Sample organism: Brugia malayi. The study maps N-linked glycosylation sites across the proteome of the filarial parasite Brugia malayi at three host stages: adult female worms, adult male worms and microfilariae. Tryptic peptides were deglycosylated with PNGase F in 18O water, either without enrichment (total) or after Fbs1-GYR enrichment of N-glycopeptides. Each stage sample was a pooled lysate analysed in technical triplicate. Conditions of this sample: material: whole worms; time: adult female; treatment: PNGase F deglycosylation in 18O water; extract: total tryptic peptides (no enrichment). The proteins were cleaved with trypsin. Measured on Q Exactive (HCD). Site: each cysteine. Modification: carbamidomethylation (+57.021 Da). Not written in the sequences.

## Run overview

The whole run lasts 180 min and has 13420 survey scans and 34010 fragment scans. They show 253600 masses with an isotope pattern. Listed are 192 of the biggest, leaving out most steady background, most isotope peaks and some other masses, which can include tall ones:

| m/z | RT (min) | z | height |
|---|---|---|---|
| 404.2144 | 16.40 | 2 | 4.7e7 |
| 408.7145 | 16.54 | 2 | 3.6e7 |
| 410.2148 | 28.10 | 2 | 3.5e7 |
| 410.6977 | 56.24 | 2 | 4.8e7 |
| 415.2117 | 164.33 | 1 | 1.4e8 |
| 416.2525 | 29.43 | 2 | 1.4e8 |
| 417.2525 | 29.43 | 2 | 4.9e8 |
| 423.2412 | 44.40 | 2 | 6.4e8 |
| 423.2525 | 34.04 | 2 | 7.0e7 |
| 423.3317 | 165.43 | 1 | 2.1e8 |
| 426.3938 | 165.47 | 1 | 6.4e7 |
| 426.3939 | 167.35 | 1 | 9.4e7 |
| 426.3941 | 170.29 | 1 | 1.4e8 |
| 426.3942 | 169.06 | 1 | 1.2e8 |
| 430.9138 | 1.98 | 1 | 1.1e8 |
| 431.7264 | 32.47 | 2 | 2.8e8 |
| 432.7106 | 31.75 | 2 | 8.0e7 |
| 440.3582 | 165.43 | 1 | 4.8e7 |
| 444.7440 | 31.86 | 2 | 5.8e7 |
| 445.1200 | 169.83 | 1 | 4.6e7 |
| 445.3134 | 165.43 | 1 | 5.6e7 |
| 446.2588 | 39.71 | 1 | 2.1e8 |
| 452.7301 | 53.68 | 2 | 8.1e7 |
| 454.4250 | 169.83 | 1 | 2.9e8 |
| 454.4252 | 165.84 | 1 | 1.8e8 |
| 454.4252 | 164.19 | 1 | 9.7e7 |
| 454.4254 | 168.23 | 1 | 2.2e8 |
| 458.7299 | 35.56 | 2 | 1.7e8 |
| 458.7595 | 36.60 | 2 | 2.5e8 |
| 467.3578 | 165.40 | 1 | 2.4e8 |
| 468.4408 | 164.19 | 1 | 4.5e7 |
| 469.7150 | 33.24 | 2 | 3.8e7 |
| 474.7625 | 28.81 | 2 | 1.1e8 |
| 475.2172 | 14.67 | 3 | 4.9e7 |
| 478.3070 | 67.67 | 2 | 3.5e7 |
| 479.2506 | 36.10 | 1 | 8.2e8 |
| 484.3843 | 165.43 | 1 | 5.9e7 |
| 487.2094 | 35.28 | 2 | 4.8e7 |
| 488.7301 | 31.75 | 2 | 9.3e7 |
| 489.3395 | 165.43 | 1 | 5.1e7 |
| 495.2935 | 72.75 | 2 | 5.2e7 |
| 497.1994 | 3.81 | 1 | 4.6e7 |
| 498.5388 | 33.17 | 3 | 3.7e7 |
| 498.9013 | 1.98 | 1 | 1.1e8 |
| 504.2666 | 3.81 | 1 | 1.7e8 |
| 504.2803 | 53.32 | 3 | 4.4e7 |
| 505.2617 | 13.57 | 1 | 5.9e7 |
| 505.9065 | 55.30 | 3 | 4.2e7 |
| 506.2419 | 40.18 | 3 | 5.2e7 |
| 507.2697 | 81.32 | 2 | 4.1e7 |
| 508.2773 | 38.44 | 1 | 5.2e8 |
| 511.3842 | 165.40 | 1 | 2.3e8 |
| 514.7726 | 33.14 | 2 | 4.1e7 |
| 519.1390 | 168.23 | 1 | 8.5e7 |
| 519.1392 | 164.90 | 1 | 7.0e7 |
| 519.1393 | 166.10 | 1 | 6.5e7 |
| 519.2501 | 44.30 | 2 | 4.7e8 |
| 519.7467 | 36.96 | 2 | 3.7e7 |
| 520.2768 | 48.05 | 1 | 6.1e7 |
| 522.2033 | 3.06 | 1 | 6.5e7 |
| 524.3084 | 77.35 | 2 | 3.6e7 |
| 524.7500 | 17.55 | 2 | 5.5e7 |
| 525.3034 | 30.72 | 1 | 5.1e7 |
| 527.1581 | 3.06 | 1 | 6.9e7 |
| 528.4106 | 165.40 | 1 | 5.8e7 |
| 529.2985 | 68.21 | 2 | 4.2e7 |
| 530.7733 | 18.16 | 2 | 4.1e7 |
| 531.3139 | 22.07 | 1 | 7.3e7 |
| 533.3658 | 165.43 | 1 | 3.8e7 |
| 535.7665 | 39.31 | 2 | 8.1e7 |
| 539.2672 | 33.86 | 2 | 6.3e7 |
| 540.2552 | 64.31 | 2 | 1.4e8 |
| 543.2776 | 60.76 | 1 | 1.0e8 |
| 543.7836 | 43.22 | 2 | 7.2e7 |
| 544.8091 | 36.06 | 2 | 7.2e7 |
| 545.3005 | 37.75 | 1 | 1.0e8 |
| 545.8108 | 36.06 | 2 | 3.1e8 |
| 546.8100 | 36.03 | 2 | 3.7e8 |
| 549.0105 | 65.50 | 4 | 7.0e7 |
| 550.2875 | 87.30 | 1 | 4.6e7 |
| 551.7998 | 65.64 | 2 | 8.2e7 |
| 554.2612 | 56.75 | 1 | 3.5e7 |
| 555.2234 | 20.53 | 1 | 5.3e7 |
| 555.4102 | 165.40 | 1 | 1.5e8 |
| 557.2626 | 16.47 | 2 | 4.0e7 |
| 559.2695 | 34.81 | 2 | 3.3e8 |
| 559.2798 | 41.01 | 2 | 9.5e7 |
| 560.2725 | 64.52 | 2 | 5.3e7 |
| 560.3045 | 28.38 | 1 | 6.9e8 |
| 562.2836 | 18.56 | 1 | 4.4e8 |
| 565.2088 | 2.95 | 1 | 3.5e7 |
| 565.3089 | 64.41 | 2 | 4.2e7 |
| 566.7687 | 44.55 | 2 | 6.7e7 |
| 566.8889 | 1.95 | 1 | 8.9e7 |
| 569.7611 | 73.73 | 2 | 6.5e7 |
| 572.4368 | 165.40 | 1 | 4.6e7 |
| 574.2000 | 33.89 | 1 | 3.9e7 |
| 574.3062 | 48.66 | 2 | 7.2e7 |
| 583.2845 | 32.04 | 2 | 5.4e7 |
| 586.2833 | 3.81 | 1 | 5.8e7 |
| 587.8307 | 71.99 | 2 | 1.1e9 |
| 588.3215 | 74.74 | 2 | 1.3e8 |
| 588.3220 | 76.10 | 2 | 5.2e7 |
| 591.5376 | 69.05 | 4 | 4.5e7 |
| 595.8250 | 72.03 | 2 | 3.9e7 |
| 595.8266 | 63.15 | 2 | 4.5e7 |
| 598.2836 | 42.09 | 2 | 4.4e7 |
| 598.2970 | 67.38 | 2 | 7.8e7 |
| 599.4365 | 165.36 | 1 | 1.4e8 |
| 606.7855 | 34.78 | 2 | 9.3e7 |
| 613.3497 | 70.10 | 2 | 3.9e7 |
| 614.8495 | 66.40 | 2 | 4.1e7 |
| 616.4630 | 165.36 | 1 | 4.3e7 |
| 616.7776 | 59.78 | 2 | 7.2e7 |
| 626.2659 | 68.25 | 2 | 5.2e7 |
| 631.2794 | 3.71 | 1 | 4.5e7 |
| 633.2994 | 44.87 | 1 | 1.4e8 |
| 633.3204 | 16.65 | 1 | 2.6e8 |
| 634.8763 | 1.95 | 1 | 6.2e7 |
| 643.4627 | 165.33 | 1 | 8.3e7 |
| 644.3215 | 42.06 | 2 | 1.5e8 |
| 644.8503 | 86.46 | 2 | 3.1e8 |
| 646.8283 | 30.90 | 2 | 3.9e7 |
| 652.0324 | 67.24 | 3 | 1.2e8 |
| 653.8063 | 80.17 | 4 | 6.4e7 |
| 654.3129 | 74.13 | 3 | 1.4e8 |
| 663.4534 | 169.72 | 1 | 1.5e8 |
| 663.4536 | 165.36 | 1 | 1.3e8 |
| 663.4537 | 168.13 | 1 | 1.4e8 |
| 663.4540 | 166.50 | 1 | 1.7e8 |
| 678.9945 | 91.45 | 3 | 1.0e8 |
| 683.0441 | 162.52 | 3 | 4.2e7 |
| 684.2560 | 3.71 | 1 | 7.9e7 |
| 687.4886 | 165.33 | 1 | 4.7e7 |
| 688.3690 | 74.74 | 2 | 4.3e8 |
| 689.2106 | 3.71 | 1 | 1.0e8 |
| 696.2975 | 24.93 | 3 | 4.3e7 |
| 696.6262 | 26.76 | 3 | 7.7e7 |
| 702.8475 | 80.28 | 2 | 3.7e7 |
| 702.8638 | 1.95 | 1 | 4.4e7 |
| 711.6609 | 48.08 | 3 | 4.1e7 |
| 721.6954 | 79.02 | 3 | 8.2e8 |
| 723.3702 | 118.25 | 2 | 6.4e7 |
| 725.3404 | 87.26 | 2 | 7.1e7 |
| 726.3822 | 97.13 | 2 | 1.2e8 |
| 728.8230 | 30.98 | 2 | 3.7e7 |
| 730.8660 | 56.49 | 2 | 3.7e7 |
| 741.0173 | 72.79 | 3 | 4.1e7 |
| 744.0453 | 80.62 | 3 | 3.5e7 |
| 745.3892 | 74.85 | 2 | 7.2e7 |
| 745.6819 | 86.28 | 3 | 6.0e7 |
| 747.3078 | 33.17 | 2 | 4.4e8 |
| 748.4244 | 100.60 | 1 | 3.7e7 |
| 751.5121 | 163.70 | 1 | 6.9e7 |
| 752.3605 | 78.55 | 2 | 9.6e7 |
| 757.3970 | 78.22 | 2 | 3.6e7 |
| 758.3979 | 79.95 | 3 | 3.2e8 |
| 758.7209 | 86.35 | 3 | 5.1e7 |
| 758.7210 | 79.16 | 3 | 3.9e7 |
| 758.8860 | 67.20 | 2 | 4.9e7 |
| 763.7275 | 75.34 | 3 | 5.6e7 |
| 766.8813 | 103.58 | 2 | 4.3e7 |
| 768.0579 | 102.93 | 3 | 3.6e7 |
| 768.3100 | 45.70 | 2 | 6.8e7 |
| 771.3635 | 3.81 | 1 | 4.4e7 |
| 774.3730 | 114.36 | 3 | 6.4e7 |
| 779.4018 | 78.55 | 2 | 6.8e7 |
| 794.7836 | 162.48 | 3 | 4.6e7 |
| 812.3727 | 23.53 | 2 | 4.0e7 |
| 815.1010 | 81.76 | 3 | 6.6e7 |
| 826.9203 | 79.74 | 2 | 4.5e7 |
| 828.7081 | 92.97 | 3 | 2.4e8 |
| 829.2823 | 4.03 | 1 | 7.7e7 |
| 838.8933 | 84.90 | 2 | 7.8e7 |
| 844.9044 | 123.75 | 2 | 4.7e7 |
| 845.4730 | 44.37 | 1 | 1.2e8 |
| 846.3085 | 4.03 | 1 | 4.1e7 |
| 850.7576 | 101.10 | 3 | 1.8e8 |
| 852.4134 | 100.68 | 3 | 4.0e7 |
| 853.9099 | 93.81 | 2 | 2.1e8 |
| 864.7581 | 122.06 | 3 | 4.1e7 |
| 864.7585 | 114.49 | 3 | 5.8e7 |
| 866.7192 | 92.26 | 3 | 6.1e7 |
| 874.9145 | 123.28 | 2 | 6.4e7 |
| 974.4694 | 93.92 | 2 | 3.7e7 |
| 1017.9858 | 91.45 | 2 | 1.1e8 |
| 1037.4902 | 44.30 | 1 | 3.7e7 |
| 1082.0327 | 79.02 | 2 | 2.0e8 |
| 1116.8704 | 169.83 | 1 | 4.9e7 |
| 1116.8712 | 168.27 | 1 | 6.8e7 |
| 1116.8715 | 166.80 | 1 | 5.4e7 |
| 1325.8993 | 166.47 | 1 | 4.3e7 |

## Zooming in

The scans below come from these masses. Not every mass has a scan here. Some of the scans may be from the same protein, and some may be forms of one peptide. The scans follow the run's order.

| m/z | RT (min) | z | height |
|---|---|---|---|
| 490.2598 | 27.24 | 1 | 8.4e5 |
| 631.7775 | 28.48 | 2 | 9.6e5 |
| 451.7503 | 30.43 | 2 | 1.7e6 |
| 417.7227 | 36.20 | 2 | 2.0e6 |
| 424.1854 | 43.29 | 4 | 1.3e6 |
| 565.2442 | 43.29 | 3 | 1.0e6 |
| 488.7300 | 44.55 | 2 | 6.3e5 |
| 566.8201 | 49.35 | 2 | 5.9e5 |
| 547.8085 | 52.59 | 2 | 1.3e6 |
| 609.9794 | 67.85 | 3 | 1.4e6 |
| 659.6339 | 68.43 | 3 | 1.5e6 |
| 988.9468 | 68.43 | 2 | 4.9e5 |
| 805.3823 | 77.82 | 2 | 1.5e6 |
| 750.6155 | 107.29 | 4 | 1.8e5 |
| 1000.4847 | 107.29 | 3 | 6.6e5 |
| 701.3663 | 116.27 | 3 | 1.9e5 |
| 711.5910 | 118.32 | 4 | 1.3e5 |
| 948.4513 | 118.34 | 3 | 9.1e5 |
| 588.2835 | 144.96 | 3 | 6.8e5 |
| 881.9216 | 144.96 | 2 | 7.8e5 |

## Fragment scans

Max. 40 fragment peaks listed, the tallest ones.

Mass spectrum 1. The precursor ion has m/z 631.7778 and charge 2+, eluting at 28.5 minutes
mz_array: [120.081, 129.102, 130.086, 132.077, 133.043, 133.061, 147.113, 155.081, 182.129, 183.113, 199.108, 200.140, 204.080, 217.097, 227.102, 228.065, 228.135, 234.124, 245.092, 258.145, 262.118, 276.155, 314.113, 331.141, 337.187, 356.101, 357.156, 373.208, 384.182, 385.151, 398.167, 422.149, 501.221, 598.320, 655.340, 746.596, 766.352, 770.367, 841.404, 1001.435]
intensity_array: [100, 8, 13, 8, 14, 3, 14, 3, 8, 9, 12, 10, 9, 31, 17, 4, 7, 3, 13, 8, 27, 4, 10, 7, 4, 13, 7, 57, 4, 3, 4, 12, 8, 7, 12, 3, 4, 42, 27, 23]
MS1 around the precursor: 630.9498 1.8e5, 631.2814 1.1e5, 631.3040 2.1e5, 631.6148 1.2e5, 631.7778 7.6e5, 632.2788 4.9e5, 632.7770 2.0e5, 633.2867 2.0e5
Candidate: FNCAN(deam)GGPAPEK [0.99]
From: phosphoglucomutase (alpha-D-glucose-1,6-bisphosphate-dependent) (Bm13746, A0A1I9G399)
Fragment annotation: 120.081: immonium F; 129.102: y1-H2O; 130.086: y1-NH3; 133.043: immonium C(cam); 147.113: y1; 155.081: int GP; 199.108: int PE-CO; 227.102: int PE; 234.124: a2; 245.092: b2-NH3; 258.145: y2-H2O; 262.118: b2; 276.155: y2; 373.208: y3; 422.149: b3; 501.221: y10²⁺; 598.320: y6; 655.340: y7; 770.367: y8; 841.404: y9; 1001.435: y10

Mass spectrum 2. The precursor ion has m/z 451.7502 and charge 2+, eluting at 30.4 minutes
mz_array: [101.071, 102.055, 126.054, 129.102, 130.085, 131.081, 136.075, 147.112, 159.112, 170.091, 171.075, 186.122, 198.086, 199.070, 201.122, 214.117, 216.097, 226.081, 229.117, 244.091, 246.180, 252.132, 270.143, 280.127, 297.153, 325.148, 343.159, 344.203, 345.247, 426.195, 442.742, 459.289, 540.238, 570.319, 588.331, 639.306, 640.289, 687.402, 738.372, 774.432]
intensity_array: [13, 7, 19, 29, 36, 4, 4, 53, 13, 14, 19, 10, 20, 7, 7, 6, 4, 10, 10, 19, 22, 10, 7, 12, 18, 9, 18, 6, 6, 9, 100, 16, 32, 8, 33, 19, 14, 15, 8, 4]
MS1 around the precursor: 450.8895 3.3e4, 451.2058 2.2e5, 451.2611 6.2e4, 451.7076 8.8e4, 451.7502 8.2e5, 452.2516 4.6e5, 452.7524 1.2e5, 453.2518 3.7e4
Candidate: QSVENVVK [0.99]
From: phosphoglucomutase (alpha-D-glucose-1,6-bisphosphate-dependent) (Bm13746, A0A1I9G399)
Fragment annotation: 101.071: a1; 102.055: immonium E; 129.102: y1-H2O; 130.085: y1-NH3; 147.112: y1; 186.122: int NV-CO; 198.086: b2-H2O; 199.070: b2-NH3; 201.122: int VE-CO; 214.117: int NV; 216.097: b2; 226.081: int EN-H2O; 229.117: int VE; 244.091: int EN; 246.180: y2; 297.153: b3-H2O; 325.148: int VEN-H2O; 343.159: int VEN; 344.203: y6²⁺; 345.247: y3; 426.195: b4-H2O; 442.742: p-H2O²⁺; 459.289: y4; 540.238: b5-H2O; 570.319: y5-H2O; 588.331: y5; 639.306: b6-H2O; 640.289: b6-NH3; 687.402: y6; 738.372: b7-H2O; 774.432: y7

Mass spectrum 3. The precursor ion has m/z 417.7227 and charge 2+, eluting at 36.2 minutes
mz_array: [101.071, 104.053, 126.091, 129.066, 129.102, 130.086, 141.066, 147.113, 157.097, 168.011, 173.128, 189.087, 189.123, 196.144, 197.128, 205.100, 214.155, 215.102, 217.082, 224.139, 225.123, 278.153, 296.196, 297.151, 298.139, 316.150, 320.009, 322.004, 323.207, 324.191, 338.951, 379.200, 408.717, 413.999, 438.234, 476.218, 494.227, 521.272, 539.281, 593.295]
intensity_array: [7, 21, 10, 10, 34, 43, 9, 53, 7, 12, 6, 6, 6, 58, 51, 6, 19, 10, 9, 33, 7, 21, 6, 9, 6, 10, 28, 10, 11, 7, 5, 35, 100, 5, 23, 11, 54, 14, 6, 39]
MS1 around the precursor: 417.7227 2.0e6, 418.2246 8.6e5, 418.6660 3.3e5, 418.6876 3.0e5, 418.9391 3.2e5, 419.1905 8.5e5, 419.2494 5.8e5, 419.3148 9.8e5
Candidate: QLVDTMK [0.99]
From: phosphoglucomutase (alpha-D-glucose-1,6-bisphosphate-dependent) (Bm13746, A0A1I9G399)
Fragment annotation: 101.071: a1; 104.053: immonium M; 129.102: y1-H2O; 130.086: y1-NH3; 147.113: y1; 189.087: int DT-CO; 214.155: a2; 215.102: int VD; 217.082: int DT; 224.139: b2-H2O; 225.123: b2-NH3; 278.153: y2; 297.151: y5²⁺; 298.139: int VDT-H2O; 316.150: int VDT; 323.207: b3-H2O; 324.191: b3-NH3; 379.200: y3; 408.717: p-H2O²⁺; 438.234: b4-H2O; 476.218: y4-H2O; 494.227: y4; 539.281: b5-H2O; 593.295: y5

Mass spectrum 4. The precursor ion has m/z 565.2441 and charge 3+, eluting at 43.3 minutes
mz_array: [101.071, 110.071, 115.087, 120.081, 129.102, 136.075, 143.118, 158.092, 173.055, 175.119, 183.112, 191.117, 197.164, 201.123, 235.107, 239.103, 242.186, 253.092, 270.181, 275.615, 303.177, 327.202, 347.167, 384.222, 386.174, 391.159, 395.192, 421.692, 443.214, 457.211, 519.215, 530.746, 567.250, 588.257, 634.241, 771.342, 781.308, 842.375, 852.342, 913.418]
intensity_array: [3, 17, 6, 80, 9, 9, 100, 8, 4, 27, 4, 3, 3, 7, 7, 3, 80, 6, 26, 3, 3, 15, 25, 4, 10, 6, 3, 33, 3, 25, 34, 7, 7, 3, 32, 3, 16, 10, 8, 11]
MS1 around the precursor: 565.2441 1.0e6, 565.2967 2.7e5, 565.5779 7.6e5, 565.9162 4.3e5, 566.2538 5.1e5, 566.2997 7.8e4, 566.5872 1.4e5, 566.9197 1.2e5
Candidate: KGEHDFGAAFDGDGDR [0.99]
From: phosphoglucomutase (alpha-D-glucose-1,6-bisphosphate-dependent) (Bm13746, A0A1I9G399)
Fragment annotation: 110.071: immonium H; 120.081: immonium F; 158.092: y1-NH3; 173.055: int DG; 175.119: y1; 253.092: int HD; 275.615: b5-NH3²⁺; 347.167: y3; 386.174: b7²⁺; 391.159: y7²⁺; 421.692: b8²⁺; 457.211: b9²⁺; 519.215: y5; 530.746: b10²⁺; 567.250: b5; 588.257: b11²⁺; 634.241: y6; 771.342: b7; 781.308: y7; 842.375: b8; 852.342: y8; 913.418: b9

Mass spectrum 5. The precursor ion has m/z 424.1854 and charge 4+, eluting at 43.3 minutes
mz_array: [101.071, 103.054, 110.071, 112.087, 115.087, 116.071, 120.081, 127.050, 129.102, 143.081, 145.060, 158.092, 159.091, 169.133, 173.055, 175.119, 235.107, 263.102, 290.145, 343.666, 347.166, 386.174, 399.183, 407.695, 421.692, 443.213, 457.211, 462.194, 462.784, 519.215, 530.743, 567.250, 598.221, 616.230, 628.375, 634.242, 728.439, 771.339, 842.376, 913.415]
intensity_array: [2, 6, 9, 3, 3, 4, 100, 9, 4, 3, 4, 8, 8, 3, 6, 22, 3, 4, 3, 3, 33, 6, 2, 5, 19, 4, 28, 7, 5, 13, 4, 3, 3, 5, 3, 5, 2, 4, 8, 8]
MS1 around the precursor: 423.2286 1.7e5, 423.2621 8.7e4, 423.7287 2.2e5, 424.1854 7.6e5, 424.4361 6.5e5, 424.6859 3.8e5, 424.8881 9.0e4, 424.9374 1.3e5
Same neutral mass as scan 4, at another charge and at about the same time. The peaks in common include that scan's b8²⁺, b9, b9²⁺, b10²⁺, y1, y3, y5 and y6.
Candidate: KGEHDFGAAFDGDGDR [0.99]
From: phosphoglucomutase (alpha-D-glucose-1,6-bisphosphate-dependent) (Bm13746, A0A1I9G399)
Fragment annotation: 110.071: immonium H; 112.087: immonium R-NH3; 115.087: int AA-CO; 120.081: immonium F; 143.081: int AA; 145.060: int DG-CO; 158.092: y1-NH3; 173.055: int DG; 175.119: y1; 235.107: int DF-CO; 263.102: int DF; 290.145: y2; 347.166: y3; 386.174: b7²⁺; 421.692: b8²⁺; 457.211: b9²⁺; 462.194: y4; 519.215: y5; 530.743: b10²⁺; 567.250: b5; 616.230: y6-H2O; 634.242: y6; 771.339: b7; 842.376: b8; 913.415: b9

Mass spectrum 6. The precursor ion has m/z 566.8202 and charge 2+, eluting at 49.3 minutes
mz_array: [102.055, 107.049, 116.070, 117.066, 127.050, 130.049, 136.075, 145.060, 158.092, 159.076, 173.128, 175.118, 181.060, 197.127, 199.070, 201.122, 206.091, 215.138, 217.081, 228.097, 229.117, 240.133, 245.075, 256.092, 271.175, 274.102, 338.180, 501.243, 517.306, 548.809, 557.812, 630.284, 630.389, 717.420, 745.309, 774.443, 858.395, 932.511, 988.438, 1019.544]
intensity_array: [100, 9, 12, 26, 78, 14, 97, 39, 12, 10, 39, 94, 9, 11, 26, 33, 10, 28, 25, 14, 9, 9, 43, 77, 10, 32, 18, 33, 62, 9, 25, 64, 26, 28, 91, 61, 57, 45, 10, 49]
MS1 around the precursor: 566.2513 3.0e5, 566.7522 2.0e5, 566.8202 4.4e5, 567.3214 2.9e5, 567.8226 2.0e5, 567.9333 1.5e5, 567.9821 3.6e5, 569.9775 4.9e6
Candidate: LSGTGSLGATIR [0.99]
From: phosphoglucomutase (alpha-D-glucose-1,6-bisphosphate-dependent) (Bm13746, A0A1I9G399)
Fragment annotation: 158.092: y1-NH3; 173.128: a2; 175.118: y1; 201.122: b2; 240.133: b3-H2O; 271.175: y2-NH3; 517.306: y5; 557.812: p-H2O²⁺; 630.389: y6; 717.420: y7; 774.443: y8; 932.511: y10; 1019.544: y11

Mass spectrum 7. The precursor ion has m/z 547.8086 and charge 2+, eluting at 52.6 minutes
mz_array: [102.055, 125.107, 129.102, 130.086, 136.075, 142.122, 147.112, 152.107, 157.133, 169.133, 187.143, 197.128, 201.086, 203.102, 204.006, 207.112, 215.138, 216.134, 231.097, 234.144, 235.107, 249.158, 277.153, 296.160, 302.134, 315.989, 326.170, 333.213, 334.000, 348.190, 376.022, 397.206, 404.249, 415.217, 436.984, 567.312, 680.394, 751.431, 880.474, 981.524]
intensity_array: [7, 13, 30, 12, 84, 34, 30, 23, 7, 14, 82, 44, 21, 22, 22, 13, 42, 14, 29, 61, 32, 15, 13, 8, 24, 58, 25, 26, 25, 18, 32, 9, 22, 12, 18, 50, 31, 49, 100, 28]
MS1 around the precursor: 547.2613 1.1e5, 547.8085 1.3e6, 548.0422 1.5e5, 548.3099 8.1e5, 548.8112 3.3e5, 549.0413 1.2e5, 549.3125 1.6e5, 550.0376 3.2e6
Candidate: LTEAIYAVSK [0.99]
From: phosphoglucomutase (alpha-D-glucose-1,6-bisphosphate-dependent) (Bm13746, A0A1I9G399)
Fragment annotation: 102.055: immonium E; 129.102: y1-H2O; 130.086: y1-NH3; 136.075: immonium Y; 147.112: y1; 187.143: a2; 197.128: b2-H2O; 201.086: int EA; 203.102: int TE-CO; 207.112: int YA-CO; 215.138: b2; 216.134: y2-H2O; 231.097: int TE; 234.144: y2; 235.107: int YA; 249.158: int IY-CO; 277.153: int IY; 302.134: int TEA; 326.170: b3-H2O; 333.213: y3; 348.190: int AIY; 397.206: b4-H2O; 404.249: y4; 415.217: b4; 567.312: y5; 680.394: y6; 751.431: y7; 880.474: y8; 981.524: y9

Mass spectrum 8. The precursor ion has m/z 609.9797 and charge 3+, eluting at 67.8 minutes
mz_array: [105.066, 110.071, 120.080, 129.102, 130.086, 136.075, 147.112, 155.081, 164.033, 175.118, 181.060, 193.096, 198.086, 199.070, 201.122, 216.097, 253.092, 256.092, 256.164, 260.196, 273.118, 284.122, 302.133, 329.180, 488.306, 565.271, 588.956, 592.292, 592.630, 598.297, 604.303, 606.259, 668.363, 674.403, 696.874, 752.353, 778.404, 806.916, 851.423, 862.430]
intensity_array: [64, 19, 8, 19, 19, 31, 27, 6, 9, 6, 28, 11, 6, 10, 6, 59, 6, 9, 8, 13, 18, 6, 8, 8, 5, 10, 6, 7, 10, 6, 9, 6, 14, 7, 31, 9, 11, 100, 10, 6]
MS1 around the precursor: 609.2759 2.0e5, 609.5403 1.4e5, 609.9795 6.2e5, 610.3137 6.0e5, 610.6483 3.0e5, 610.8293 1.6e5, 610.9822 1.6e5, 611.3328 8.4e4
Candidate: SQGYGPADHQISVDILK [0.99]
From: Sex-regulated protein janus-B (bma-phip-1.2, A0A0H5SAA7)
Fragment annotation: 110.071: immonium H; 129.102: y1-H2O; 130.086: y1-NH3; 136.075: immonium Y; 147.112: y1; 155.081: int GP; 198.086: b2-H2O; 199.070: b2-NH3; 201.122: int IS; 216.097: b2; 253.092: int DH; 256.092: b3-NH3; 260.196: y2; 273.118: b3; 284.122: int PAD; 302.133: int SVD; 329.180: int QIS; 488.306: y4; 604.303: p-NH3³⁺; 668.363: y12²⁺; 674.403: y6; 696.874: y13²⁺; 778.404: y14²⁺; 806.916: y15²⁺; 862.430: y16-NH3²⁺

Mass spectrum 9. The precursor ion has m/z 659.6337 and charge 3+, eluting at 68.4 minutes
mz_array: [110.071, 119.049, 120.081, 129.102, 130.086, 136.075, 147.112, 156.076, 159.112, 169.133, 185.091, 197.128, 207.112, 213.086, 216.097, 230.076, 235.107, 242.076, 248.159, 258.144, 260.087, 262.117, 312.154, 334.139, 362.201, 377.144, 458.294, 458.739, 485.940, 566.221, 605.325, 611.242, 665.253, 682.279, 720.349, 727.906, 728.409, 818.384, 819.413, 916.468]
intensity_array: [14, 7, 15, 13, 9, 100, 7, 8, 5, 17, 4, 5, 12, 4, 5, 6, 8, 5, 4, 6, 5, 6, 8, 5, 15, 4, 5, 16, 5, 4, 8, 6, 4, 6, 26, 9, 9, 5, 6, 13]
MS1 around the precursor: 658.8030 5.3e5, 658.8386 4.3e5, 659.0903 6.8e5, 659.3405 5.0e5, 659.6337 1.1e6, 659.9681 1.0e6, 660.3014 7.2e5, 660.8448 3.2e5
Candidate: YADNFAYTDPVDGSVSQK [0.99]
From: phosphoglucomutase (alpha-D-glucose-1,6-bisphosphate-dependent) (Bm13746, A0A1I9G399)
Fragment annotation: 120.081: immonium F; 129.102: y1-H2O; 130.086: y1-NH3; 136.075: immonium Y; 147.112: y1; 169.133: int PV-CO; 185.091: int DP-CO; 197.128: int PV; 207.112: a2; 213.086: int DP; 216.097: int SQ; 230.076: int DN; 235.107: b2; 242.076: int DGS-H2O; 258.144: y2-NH3; 260.087: int DGS; 262.117: int NF; 312.154: int DPV; 362.201: y3; 377.144: int DNF; 458.739: y9²⁺; 605.325: y6; 611.242: b5; 665.253: b6-NH3; 682.279: b6; 720.349: y7; 819.413: y8; 916.468: y9

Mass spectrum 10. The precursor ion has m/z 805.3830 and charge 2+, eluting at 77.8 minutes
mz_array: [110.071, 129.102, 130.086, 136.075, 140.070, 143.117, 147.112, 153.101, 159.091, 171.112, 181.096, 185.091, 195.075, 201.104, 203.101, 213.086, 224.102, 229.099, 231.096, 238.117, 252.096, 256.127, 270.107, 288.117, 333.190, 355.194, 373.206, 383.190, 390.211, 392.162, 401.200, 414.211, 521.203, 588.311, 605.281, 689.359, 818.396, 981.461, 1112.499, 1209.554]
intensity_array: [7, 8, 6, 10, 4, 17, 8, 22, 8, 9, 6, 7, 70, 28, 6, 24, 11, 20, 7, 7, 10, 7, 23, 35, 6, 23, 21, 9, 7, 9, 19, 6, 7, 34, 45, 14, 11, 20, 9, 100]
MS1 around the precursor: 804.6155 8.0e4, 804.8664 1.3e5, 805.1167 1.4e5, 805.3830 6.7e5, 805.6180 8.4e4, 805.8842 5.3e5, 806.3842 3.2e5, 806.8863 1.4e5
Candidate: ETGLPMYETPTGWK [0.99]
From: phosphoglucomutase (alpha-D-glucose-1,6-bisphosphate-dependent) (Bm13746, A0A1I9G399)
Fragment annotation: 129.102: y1-H2O; 130.086: y1-NH3; 136.075: immonium Y; 143.117: int GL-CO; 147.112: y1; 159.091: immonium W; 171.112: int GL; 201.104: int PM-CO; 203.101: a2; 213.086: b2-H2O; 229.099: int PM; 231.096: b2; 238.117: int PTG-H2O; 256.127: int PTG; 270.107: b3-H2O; 288.117: b3; 333.190: y2; 373.206: a4; 383.190: b4-H2O; 390.211: y3; 392.162: int PMY; 401.200: b4; 521.203: int PMYE; 588.311: y5; 605.281: y10²⁺; 689.359: y6; 818.396: y7; 981.461: y8; 1112.499: y9; 1209.554: y10

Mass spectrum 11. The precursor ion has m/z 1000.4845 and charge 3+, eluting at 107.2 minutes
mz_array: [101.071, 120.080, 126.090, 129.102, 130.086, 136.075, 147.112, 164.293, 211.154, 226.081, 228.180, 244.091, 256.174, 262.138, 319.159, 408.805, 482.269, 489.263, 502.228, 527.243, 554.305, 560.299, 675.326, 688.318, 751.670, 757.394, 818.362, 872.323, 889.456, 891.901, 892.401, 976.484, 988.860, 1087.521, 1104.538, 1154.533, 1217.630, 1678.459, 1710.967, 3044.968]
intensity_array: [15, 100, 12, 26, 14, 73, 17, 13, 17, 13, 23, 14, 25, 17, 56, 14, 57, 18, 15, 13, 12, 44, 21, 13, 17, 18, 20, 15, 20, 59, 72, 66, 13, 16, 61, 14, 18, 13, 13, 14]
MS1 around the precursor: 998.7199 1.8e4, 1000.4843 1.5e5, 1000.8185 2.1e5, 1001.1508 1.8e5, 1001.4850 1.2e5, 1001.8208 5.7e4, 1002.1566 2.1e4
Candidate: RVPEFQQENYTENFIQSTLDAGLGDK [0.99]
From: phosphoglucomutase (alpha-D-glucose-1,6-bisphosphate-dependent) (Bm13746, A0A1I9G399)
Fragment annotation: 101.071: immonium Q; 120.080: b2-NH3²⁺; 129.102: y1-H2O; 130.086: y1-NH3; 136.075: immonium Y; 147.112: y1; 226.081: int EN-H2O; 228.180: a2; 244.091: int EN; 256.174: b2; 262.138: y2; 319.159: y3; 482.269: b4; 489.263: y5; 502.228: int PEFQ; 560.299: y6; 675.326: y7; 688.318: b11-NH3²⁺; 757.394: b6; 818.362: b13²⁺; 889.456: y9; 891.901: b14²⁺; 892.401: b14²⁺ isotope; 976.484: y10; 1087.521: y11-NH3; 1104.538: y11; 1154.533: b19-NH3²⁺; 1217.630: y12

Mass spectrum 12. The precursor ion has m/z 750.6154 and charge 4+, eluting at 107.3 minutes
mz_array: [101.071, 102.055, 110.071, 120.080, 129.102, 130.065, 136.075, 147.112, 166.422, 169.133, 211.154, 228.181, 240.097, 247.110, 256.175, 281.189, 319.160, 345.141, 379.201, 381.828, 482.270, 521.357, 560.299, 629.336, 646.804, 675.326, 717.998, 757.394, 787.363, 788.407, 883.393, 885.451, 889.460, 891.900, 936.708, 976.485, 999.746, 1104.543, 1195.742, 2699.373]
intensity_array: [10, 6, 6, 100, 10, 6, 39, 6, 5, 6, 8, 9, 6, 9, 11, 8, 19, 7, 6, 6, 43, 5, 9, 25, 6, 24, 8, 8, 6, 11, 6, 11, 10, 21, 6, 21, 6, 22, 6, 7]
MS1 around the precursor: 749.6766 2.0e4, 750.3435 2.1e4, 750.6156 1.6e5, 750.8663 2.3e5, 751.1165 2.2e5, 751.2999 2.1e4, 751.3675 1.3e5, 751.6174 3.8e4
Same neutral mass as scan 11, at another charge and at about the same time. Recurring here: that scan's b14²⁺, y1, y3, y6, y7, y9, y10 and y11.
Candidate: RVPEFQQENYTENFIQSTLDAGLGDK [0.99]
From: phosphoglucomutase (alpha-D-glucose-1,6-bisphosphate-dependent) (Bm13746, A0A1I9G399)
Fragment annotation: 101.071: immonium Q; 102.055: immonium E; 120.080: b2-NH3²⁺; 129.102: y1-H2O; 136.075: immonium Y; 147.112: y1; 228.181: a2; 256.175: b2; 319.160: y3; 345.141: int TEN; 379.201: b6²⁺; 482.270: b4; 560.299: y6; 629.336: b5; 675.326: y7; 757.394: b6; 788.407: y8; 883.393: b14-NH3²⁺; 885.451: b7; 889.460: y9; 891.900: b14²⁺; 976.485: y10; 1104.543: y11

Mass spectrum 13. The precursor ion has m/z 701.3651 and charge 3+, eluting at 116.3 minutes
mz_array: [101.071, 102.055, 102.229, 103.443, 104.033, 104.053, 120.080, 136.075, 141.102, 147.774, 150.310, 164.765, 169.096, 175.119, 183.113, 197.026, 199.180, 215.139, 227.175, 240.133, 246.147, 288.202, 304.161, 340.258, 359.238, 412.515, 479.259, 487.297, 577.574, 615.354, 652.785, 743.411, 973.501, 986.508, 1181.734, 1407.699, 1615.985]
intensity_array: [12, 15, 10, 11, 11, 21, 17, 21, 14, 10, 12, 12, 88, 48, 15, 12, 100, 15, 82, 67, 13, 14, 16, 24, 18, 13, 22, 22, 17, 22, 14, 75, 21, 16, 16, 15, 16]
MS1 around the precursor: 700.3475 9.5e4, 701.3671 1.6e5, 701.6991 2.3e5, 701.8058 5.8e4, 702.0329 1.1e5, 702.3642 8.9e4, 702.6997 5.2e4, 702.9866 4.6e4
Candidate: IIILDEVDSMTEGAQQALR [0.99]
From: Replication factor C subunit 2 (bma-rfc-2, A0A1U7F4C2)
Fragment annotation: 101.071: immonium Q; 102.055: immonium E; 104.053: immonium M; 175.119: y1; 199.180: a2; 227.175: b2; 288.202: y2; 340.258: b3; 359.238: y3; 487.297: y4; 615.354: y5; 743.411: y7; 973.501: y9

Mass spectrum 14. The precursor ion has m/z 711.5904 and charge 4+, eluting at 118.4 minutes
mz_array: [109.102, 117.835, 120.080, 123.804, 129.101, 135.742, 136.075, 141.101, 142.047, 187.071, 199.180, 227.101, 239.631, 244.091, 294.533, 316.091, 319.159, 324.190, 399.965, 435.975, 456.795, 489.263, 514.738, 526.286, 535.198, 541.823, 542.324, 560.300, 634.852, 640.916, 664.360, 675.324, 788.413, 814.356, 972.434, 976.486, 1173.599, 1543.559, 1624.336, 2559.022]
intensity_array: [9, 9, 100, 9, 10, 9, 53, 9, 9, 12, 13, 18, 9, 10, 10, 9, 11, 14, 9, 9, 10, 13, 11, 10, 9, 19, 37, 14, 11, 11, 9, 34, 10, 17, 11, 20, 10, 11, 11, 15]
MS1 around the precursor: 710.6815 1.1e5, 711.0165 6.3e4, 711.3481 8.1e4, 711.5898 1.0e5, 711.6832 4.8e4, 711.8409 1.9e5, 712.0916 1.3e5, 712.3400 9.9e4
Compared with scan 11, this peptide measures about 156.10 Da lighter. Shared peaks include scan 11's y3, y5, y6, y7 and y10.
Candidate: VPEFQQENYTENFIQSTLDAGLGDK [0.90]
From: phosphoglucomutase (alpha-D-glucose-1,6-bisphosphate-dependent) (Bm13746, A0A1I9G399)
Fragment annotation: 120.080: immonium F; 129.101: y1-H2O; 136.075: immonium Y; 187.071: int DA; 227.101: int PE; 244.091: int EN; 319.159: y3; 489.263: y5; 560.300: y6; 675.324: y7; 788.413: y8; 972.434: b8; 976.486: y10

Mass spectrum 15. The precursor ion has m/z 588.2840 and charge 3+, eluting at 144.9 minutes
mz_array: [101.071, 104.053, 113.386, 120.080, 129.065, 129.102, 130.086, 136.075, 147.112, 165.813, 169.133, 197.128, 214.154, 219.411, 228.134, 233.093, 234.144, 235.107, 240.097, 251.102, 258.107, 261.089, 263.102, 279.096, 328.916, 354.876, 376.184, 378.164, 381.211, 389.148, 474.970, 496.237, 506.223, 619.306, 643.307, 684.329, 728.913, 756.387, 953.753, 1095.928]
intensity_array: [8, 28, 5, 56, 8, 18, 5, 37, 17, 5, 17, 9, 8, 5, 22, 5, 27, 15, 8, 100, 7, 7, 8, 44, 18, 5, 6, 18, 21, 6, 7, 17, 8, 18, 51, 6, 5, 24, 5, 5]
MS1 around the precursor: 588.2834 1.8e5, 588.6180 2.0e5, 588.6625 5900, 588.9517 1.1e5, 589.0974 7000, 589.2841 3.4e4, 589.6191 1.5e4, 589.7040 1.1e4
Candidate: DYVQLMEQIFDFSK [0.99]
From: phosphoglucomutase (alpha-D-glucose-1,6-bisphosphate-dependent) (Bm13746, A0A1I9G399)
Fragment annotation: 101.071: immonium Q; 104.053: immonium M; 120.080: immonium F; 129.102: y1-H2O; 130.086: y1-NH3; 136.075: immonium Y; 147.112: y1; 228.134: int VQ; 234.144: y2; 235.107: int FS; 240.097: int EQ-H2O; 251.102: a2; 258.107: int EQ; 261.089: b2-H2O; 263.102: int FD; 279.096: b2; 376.184: int IFD; 378.164: b3; 381.211: y3; 389.148: int MEQ; 496.237: y4; 506.223: b4; 619.306: b5; 643.307: y5; 684.329: y11-H2O²⁺; 756.387: y6

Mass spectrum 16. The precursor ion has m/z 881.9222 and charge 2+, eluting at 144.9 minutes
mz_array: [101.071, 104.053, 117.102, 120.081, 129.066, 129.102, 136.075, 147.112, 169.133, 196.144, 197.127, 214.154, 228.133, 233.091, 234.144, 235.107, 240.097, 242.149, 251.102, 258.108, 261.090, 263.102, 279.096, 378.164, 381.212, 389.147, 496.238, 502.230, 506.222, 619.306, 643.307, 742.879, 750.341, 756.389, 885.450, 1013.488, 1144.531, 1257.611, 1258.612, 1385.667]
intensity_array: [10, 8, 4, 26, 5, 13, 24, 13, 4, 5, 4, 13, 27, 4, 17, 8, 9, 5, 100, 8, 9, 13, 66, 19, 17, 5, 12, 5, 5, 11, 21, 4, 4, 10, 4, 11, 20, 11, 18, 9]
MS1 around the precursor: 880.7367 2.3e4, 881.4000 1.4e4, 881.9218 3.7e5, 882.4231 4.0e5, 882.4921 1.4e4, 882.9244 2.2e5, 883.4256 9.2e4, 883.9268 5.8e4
The same neutral mass as scan 15, at another charge and at about the same time. The peaks in common include that scan's b4, b5, y1, y2, y3, y4, y5 and y6.
Candidate: DYVQLMEQIFDFSK [0.99]
From: phosphoglucomutase (alpha-D-glucose-1,6-bisphosphate-dependent) (Bm13746, A0A1I9G399)
Fragment annotation: 101.071: immonium Q; 104.053: immonium M; 120.081: immonium F; 129.102: y1-H2O; 136.075: immonium Y; 147.112: y1; 214.154: int QL-CO; 228.133: int VQ; 234.144: y2; 235.107: int FS; 240.097: int EQ-H2O; 242.149: int QL; 251.102: a2; 258.108: int EQ; 261.090: int ME; 263.102: int FD; 279.096: b2; 378.164: b3; 381.212: y3; 389.147: int MEQ; 496.238: y4; 502.230: int QLME; 506.222: b4; 619.306: b5; 643.307: y5; 742.879: y12²⁺; 750.341: b6; 756.389: y6; 1013.488: y8; 1144.531: y9; 1257.611: y10; 1385.667: y11

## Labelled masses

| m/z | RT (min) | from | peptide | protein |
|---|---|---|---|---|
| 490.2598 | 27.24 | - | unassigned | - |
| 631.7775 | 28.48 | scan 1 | FNCAN(deam)GGPAPEK | phosphoglucomutase (alpha-D-glucose-1,6-bisphosphate-dependent) (A0A1I9G399) |
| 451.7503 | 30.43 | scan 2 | QSVENVVK | phosphoglucomutase (alpha-D-glucose-1,6-bisphosphate-dependent) (A0A1I9G399) |
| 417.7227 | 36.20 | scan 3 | QLVDTMK | phosphoglucomutase (alpha-D-glucose-1,6-bisphosphate-dependent) (A0A1I9G399) |
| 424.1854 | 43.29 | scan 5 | KGEHDFGAAFDGDGDR | phosphoglucomutase (alpha-D-glucose-1,6-bisphosphate-dependent) (A0A1I9G399) |
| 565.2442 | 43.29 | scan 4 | KGEHDFGAAFDGDGDR | phosphoglucomutase (alpha-D-glucose-1,6-bisphosphate-dependent) (A0A1I9G399) |
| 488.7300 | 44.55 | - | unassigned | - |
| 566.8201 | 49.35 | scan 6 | LSGTGSLGATIR | phosphoglucomutase (alpha-D-glucose-1,6-bisphosphate-dependent) (A0A1I9G399) |
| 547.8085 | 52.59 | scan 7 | LTEAIYAVSK | phosphoglucomutase (alpha-D-glucose-1,6-bisphosphate-dependent) (A0A1I9G399) |
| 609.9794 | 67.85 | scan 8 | SQGYGPADHQISVDILK | bma-phip-1.2 |
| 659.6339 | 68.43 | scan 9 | YADNFAYTDPVDGSVSQK | phosphoglucomutase (alpha-D-glucose-1,6-bisphosphate-dependent) (A0A1I9G399) |
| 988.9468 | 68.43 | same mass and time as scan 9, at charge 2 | YADNFAYTDPVDGSVSQK | phosphoglucomutase (alpha-D-glucose-1,6-bisphosphate-dependent) (A0A1I9G399) |
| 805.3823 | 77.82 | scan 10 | ETGLPMYETPTGWK | phosphoglucomutase (alpha-D-glucose-1,6-bisphosphate-dependent) (A0A1I9G399) |
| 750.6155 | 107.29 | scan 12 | RVPEFQQENYTENFIQSTLDAGLGDK | phosphoglucomutase (alpha-D-glucose-1,6-bisphosphate-dependent) (A0A1I9G399) |
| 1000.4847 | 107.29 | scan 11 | RVPEFQQENYTENFIQSTLDAGLGDK | phosphoglucomutase (alpha-D-glucose-1,6-bisphosphate-dependent) (A0A1I9G399) |
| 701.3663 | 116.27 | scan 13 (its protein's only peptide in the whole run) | IIILDEVDSMTEGAQQALR | bma-rfc-2 (rests on one peptide) |
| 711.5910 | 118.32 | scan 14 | VPEFQQENYTENFIQSTLDAGLGDK | phosphoglucomutase (alpha-D-glucose-1,6-bisphosphate-dependent) (A0A1I9G399) |
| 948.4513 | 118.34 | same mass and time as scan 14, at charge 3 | VPEFQQENYTENFIQSTLDAGLGDK | phosphoglucomutase (alpha-D-glucose-1,6-bisphosphate-dependent) (A0A1I9G399) |
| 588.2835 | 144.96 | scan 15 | DYVQLMEQIFDFSK | phosphoglucomutase (alpha-D-glucose-1,6-bisphosphate-dependent) (A0A1I9G399) |
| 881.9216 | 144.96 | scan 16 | DYVQLMEQIFDFSK | phosphoglucomutase (alpha-D-glucose-1,6-bisphosphate-dependent) (A0A1I9G399) |

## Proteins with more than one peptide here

- Scans 1, 2, 3, 4, 5, 6, 7, 9, 10, 11, 12, 14, 15 and 16: 11 peptides of phosphoglucomutase (alpha-D-glucose-1,6-bisphosphate-dependent) (Bm13746, A0A1I9G399). These scans cover residues 28-53, 139-160, 201-214, 280-302, 356-369, 416-423, 477-494 and 527-538 of its 587 residues.